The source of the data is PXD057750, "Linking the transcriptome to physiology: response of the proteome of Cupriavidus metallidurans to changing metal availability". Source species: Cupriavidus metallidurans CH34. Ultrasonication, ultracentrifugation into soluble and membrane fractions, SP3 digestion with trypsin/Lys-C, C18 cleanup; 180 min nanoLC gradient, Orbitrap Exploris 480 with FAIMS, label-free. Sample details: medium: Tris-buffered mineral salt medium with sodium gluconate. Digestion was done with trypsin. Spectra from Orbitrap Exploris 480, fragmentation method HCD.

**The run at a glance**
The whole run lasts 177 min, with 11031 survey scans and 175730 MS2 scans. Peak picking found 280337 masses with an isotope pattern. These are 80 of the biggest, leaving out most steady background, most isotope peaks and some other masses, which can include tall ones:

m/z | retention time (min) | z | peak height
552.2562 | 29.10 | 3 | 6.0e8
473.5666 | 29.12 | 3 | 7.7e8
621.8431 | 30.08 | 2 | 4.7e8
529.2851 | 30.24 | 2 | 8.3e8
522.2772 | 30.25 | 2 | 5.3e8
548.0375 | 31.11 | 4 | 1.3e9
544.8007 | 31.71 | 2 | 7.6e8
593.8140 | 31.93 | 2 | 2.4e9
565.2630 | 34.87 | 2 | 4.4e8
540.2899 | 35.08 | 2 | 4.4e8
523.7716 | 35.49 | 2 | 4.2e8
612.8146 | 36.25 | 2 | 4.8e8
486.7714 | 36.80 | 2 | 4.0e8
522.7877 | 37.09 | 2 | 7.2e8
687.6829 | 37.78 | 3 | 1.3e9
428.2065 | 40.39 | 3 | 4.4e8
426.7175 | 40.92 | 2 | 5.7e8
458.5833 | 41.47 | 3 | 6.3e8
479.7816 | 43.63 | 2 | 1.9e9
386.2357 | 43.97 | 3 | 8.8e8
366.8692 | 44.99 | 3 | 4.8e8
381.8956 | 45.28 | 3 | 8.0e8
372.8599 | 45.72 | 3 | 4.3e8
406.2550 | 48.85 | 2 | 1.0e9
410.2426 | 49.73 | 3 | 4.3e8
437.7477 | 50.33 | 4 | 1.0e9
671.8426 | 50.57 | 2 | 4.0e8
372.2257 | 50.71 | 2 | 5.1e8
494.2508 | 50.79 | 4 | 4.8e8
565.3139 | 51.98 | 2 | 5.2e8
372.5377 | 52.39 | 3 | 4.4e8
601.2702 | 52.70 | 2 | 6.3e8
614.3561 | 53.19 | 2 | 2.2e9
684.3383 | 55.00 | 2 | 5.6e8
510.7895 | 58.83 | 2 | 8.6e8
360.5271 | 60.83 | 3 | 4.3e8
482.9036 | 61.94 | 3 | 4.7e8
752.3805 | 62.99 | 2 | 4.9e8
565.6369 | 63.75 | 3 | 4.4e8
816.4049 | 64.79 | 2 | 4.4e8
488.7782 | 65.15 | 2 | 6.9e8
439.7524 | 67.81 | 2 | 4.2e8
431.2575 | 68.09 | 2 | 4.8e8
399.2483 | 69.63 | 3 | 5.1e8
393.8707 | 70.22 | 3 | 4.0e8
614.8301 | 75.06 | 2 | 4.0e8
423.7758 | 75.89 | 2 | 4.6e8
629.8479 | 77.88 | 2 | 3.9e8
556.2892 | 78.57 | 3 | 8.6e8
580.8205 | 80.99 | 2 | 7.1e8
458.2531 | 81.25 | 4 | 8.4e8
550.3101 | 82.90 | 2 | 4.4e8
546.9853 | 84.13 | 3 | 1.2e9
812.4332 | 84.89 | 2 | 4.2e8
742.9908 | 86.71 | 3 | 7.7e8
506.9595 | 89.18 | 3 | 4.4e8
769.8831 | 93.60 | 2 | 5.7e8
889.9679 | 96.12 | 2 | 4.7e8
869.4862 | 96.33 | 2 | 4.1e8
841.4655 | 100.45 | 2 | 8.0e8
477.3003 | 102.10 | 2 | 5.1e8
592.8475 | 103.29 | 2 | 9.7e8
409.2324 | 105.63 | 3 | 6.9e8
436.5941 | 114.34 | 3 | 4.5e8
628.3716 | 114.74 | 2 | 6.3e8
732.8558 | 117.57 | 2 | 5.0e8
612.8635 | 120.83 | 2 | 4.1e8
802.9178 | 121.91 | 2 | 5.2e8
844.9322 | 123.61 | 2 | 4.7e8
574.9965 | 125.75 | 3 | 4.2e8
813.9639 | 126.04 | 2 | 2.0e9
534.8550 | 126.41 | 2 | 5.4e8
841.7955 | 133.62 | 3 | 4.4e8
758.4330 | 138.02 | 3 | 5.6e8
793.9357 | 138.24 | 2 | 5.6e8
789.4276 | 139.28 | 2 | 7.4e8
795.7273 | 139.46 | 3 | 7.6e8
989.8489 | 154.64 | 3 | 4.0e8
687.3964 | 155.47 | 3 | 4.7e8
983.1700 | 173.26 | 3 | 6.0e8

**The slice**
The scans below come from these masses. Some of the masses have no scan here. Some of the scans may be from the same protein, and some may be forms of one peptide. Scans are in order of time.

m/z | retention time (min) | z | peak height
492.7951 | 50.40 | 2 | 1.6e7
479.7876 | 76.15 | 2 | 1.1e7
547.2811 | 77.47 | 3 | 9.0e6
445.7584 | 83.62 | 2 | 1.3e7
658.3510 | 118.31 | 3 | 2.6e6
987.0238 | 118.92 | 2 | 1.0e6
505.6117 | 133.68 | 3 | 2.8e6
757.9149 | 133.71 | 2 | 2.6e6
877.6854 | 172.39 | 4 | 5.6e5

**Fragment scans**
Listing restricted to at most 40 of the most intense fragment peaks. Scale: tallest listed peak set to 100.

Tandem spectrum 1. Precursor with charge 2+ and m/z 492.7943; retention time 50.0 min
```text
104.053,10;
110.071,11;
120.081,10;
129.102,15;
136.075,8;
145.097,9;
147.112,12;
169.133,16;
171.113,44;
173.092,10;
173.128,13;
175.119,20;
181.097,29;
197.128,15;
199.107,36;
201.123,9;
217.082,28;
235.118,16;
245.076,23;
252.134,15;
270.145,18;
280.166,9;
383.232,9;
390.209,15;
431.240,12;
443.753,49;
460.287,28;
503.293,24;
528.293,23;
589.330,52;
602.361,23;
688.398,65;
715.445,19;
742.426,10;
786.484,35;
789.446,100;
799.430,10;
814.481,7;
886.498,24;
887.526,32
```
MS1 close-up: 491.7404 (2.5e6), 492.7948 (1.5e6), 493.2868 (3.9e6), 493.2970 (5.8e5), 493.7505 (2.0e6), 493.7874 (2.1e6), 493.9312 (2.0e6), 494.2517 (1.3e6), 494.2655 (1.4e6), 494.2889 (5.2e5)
ID: PTALVLGASR (99%)
Interpreted peaks: 171.113 is a2, 175.119 is y1, 181.097 is b2-H2O, 199.107 is b2, 252.134 is b3-H2O, 270.145 is b3, 383.232 is b4, 390.209 is y4, 503.293 is y5, 602.361 is y6, 715.445 is y7, 786.484 is y8, 887.526 is y9
Probable co-eluting peptide: VPTVEAITR/2 at m/z 493.29, with 197.128 is b2, 460.287 is y4, 589.330 is y5, 688.398 is y6, 789.446 is y7, 886.498 is y8

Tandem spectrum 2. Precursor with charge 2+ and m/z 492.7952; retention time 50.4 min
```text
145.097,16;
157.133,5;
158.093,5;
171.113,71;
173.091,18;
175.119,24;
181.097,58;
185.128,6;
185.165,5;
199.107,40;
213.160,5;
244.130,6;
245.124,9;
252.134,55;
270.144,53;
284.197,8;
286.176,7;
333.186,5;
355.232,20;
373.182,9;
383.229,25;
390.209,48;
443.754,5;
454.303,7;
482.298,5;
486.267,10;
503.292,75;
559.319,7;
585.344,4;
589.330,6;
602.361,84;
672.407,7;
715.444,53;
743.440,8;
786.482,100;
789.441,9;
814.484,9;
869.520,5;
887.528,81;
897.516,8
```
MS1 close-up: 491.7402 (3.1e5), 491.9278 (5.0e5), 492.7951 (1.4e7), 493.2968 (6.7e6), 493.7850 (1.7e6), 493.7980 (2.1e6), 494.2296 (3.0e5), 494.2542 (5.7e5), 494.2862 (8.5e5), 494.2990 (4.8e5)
The same precursor as scan 1 and at about the same time. Shared peaks include that scan's b4, y1, y4, y5, y6, y7, y8 and y9.
ID: PTALVLGASR (99%)
Interpreted peaks: 145.097 is internal-TA-CO, 157.133 is internal-AL-CO, 158.093 is y1-NH3, 171.113 is a2, 173.091 is internal-TA, 175.119 is y1, 181.097 is b2-H2O, 185.128 is internal-AL, 185.165 is internal-LV-CO, 199.107 is b2, 213.160 is internal-LV, 245.124 is y2-NH3, 252.134 is b3-H2O, 270.144 is b3, 284.197 is internal-ALV, 286.176 is internal-TAL, 333.186 is y3, 355.232 is a4, 373.182 is y4-NH3, 383.229 is b4, 390.209 is y4, 454.303 is a5, 482.298 is b5, 486.267 is y5-NH3, 503.292 is y5, 602.361 is y6, 715.444 is y7, 786.482 is y8, 869.520 is y9-H2O, 887.528 is y9

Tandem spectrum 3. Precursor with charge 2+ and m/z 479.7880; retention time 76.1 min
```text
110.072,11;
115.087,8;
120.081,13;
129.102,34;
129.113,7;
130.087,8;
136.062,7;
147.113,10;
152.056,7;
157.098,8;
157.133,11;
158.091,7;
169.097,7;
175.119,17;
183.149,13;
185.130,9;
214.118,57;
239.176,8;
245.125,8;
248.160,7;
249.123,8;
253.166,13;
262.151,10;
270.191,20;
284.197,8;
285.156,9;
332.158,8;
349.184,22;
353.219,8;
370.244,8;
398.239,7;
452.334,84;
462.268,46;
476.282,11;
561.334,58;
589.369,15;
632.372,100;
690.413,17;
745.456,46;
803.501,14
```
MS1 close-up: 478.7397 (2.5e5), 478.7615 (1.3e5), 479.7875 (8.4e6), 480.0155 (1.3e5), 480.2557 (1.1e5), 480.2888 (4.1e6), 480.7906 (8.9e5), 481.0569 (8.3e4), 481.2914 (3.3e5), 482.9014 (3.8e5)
ID: GGVLAVLSSR (99%)
Interpreted peaks: 129.102 is internal-GV-CO, 129.113 is Imm-R, 157.098 is internal-GV, 157.133 is internal-LA-CO, 158.091 is y1-NH3, 175.119 is y1, 185.130 is internal-LA, 214.118 is b3, 245.125 is y2-NH3, 262.151 is y2, 284.197 is internal-VLA, 332.158 is y3-NH3, 349.184 is y3, 370.244 is a5, 398.239 is b5, 462.268 is y4, 561.334 is y5, 632.372 is y6, 745.456 is y7

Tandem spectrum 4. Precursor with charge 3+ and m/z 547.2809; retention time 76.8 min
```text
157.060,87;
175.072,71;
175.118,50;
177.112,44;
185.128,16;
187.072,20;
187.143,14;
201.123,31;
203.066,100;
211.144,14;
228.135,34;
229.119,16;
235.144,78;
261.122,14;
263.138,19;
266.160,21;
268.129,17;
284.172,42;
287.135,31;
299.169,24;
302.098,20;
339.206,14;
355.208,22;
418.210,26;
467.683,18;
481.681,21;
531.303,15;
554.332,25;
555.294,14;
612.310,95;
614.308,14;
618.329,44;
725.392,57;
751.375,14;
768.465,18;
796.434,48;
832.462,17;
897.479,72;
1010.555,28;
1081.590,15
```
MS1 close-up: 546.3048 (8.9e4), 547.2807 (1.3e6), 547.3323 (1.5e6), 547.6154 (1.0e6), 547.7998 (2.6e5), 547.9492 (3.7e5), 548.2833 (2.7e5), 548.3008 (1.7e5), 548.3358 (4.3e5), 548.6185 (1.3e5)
ID: SDEGVAALTALGAEAHK (99%)
Interpreted peaks: 175.072 is a2, 185.128 is internal-AL, 187.072 is internal-EG, 203.066 is b2, 228.135 is internal-GVA, 266.160 is y2-H2O, 284.172 is y2, 299.169 is internal-GVAA, 302.098 is internal-DEG, 355.208 is y3, 555.294 is y5, 612.310 is y6, 725.392 is y7, 796.434 is y8, 897.479 is y9, 1010.555 is y10, 1081.590 is y11

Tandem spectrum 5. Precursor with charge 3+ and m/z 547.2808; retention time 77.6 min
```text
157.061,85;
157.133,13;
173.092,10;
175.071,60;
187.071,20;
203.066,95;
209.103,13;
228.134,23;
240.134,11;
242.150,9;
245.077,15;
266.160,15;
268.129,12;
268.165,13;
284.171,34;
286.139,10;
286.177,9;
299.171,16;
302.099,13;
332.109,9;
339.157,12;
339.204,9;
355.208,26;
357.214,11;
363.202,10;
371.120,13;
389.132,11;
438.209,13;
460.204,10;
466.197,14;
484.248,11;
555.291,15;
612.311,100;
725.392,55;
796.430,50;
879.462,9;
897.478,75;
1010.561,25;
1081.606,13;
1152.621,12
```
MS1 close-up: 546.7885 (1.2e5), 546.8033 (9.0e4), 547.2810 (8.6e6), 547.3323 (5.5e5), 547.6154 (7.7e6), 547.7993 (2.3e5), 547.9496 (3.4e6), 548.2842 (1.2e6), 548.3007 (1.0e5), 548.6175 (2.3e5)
The same precursor as scan 4. Shared peaks include scan 4's y3, y5, y6, y7, y8, y9, y10 and y11.
ID: SDEGVAALTALGAEAHK (99%)
Interpreted peaks: 173.092 is internal-TA, 175.071 is a2, 187.071 is internal-EG, 203.066 is b2, 209.103 is internal-AH, 228.134 is internal-GVA, 242.150 is internal-VAA, 245.077 is internal-DE, 266.160 is y2-H2O, 268.129 is internal-EGV-H2O, 268.165 is internal-ALT-H2O, 284.171 is y2, 286.139 is internal-EGV, 286.177 is internal-ALT, 299.171 is internal-GVAA, 302.099 is internal-DEG, 332.109 is b3, 355.208 is y3, 357.214 is internal-AALT, 363.202 is y7²⁺, 371.120 is b4-H2O, 389.132 is b4, 484.248 is y4, 555.291 is y5, 612.311 is y6, 725.392 is y7, 796.430 is y8, 879.462 is y9-H2O, 897.478 is y9, 1010.561 is y10, 1081.606 is y11

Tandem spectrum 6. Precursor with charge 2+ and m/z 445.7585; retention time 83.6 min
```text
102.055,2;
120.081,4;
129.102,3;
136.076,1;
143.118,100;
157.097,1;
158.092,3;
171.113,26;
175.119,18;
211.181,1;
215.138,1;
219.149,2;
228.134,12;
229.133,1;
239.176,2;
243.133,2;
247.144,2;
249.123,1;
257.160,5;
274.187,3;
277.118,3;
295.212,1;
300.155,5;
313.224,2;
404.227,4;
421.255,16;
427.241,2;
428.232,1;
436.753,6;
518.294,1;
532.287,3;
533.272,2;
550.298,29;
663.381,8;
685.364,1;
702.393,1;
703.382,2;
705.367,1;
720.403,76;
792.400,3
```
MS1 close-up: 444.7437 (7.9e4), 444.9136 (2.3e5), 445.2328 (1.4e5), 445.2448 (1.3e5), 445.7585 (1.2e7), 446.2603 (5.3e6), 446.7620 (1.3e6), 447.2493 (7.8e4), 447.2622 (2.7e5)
ID: GLGLEFVR (99%)
Interpreted peaks: 102.055 is Imm-E, 120.081 is Imm-F, 143.118 is a2, 158.092 is y1-NH3, 171.113 is b2, 175.119 is y1, 215.138 is internal-LE-CO, 219.149 is internal-FV-CO, 228.134 is b3, 243.133 is internal-LE, 247.144 is internal-FV, 249.123 is internal-EF-CO, 257.160 is y2-NH3, 274.187 is y2, 277.118 is internal-EF, 300.155 is internal-GLE, 404.227 is y3-NH3, 421.255 is y3, 436.753 is prec-H2O²⁺, 532.287 is y4-H2O, 533.272 is y4-NH3, 550.298 is y4, 663.381 is y5, 702.393 is y6-H2O, 703.382 is y6-NH3, 720.403 is y6

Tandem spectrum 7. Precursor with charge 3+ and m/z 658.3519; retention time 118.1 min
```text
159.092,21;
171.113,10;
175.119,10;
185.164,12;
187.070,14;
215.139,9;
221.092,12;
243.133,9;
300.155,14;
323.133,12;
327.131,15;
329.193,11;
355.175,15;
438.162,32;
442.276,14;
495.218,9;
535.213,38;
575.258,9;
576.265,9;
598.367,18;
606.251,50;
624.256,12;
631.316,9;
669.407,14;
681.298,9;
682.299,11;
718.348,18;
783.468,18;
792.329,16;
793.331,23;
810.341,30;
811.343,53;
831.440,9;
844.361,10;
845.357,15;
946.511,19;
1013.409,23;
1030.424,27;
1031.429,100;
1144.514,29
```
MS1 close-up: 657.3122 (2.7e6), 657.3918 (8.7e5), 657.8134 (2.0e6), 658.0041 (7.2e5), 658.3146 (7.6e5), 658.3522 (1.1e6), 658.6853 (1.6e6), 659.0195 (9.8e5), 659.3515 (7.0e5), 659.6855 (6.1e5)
ID: LDGETLDVAIYNAGVIGPR (90%)
Interpreted peaks: 175.119 is y1, 329.193 is y3, 442.276 is y4, 598.367 is y6, 669.407 is y7, 946.511 is y9

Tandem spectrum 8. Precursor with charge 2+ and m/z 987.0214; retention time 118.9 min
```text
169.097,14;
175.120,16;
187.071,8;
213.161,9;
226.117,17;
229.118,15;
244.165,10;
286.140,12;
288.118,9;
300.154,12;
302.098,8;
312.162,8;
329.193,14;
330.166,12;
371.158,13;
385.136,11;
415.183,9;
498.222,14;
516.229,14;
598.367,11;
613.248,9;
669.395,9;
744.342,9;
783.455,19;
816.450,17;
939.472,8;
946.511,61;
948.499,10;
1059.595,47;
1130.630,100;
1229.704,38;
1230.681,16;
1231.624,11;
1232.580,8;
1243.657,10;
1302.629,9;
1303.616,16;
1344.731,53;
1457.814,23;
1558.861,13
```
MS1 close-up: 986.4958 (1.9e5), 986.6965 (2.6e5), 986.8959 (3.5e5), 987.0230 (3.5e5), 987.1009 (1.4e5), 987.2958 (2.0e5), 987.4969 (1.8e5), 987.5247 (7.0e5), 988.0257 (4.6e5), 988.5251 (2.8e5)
Same neutral mass as scan 7, in a different charge state. The peaks in common include that scan's y1, y3, y6 and y9.
ID: LDGETLDVAIYNAGVIGPR (99%)
Interpreted peaks: 175.120 is y1, 187.071 is internal-GE, 213.161 is internal-VI, 229.118 is b2, 286.140 is b3, 288.118 is internal-GET, 302.098 is internal-DGE, 329.193 is y3, 330.166 is internal-TLD, 415.183 is b4, 498.222 is b5-H2O, 516.229 is b5, 598.367 is y6, 744.342 is b7, 783.455 is y8, 946.511 is y9, 1059.595 is y10, 1130.630 is y11, 1229.704 is y12, 1344.731 is y13, 1457.814 is y14, 1558.861 is y15

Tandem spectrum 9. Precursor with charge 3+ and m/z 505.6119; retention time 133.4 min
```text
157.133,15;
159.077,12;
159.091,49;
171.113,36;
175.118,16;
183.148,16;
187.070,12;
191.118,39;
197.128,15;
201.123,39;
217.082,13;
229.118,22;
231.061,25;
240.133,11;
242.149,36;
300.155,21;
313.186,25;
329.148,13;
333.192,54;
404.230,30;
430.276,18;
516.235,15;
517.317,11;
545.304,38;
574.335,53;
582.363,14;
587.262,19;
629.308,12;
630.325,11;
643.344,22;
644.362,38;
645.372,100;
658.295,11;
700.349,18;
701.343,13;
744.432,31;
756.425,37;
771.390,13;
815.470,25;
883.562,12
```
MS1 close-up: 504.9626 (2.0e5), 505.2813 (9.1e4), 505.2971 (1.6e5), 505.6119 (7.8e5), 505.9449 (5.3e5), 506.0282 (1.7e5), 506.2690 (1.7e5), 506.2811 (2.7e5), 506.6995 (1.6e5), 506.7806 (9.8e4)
ID: LDLTDAAAVAGLAWK (99%)
Interpreted peaks: 159.077 is internal-DA-CO, 159.091 is Imm-W, 171.113 is internal-AV, 187.070 is internal-DA, 201.123 is a2, 217.082 is internal-TD, 229.118 is b2, 242.149 is internal-AAV, 313.186 is internal-AAAV, 329.148 is internal-DAAA, 333.192 is y2, 404.230 is y3, 517.317 is y4, 574.335 is y5, 629.308 is b6, 645.372 is y6, 700.349 is b7, 744.432 is y7, 771.390 is b8, 815.470 is y8

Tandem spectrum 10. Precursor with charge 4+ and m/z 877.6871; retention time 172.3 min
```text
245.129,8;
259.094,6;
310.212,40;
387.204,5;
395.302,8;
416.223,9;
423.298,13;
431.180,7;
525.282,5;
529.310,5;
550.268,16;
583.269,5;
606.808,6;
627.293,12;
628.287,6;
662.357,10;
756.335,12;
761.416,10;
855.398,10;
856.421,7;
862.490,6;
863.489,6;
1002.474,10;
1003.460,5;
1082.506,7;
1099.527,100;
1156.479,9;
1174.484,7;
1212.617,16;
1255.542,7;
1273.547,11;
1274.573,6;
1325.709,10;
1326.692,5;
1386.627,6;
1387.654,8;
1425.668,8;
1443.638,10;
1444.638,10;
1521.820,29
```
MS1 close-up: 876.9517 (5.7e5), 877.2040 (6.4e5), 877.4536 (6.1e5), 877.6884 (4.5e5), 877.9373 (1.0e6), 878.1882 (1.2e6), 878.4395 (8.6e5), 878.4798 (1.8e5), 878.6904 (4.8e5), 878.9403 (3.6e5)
ID: EEFDAVMHTNVLGPMMALPVLLPFVESGNHGR (90%)
Interpreted peaks: 245.129 is internal-PF, 259.094 is b2, 310.212 is internal-LPV, 423.298 is internal-LPVL, 431.180 is internal-PMMA, 550.268 is y10²⁺, 606.808 is y11²⁺, 627.293 is y6, 628.287 is b11-H2O²⁺, 756.335 is y7, 761.416 is y14²⁺, 855.398 is y8, 1002.474 is y9, 1082.506 is y10-NH3, 1099.527 is y10, 1156.479 is b10-H2O, 1174.484 is b10, 1212.617 is y11, 1255.542 is b11-H2O, 1273.547 is b11, 1325.709 is y12, 1386.627 is b12, 1425.668 is b13-H2O, 1443.638 is b13, 1444.638 is b13 isotope, 1521.820 is y14

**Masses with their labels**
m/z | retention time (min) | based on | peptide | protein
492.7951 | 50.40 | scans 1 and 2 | PTALVLGASR | Short-chain dehydrogenase/reductase SDR (Q1LS83)
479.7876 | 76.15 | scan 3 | GGVLAVLSSR | Short-chain dehydrogenase/reductase SDR (Q1LS83)
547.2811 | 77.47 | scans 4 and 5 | SDEGVAALTALGAEAHK | Short-chain dehydrogenase/reductase SDR (Q1LS83)
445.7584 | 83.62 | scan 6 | GLGLEFVR | Short-chain dehydrogenase/reductase SDR (Q1LS83)
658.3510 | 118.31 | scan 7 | LDGETLDVAIYNAGVIGPR | Short-chain dehydrogenase/reductase SDR (Q1LS83)
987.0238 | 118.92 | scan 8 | LDGETLDVAIYNAGVIGPR | Short-chain dehydrogenase/reductase SDR (Q1LS83)
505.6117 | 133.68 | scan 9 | LDLTDAAAVAGLAWK | Short-chain dehydrogenase/reductase SDR (Q1LS83)
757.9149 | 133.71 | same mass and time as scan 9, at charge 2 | LDLTDAAAVAGLAWK | Short-chain dehydrogenase/reductase SDR (Q1LS83)
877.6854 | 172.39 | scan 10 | EEFDAVMHTNVLGPMMALPVLLPFVESGNHGR | Short-chain dehydrogenase/reductase SDR (Q1LS83)

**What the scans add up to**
- Scans 1, 2, 3, 4, 5, 6, 7, 8, 9 and 10: 7 peptides of Short-chain dehydrogenase/reductase SDR (Rmet_0107, Q1LS83). These scans cover residues 2-19, 34-84 and 94-135 of its 226 residues.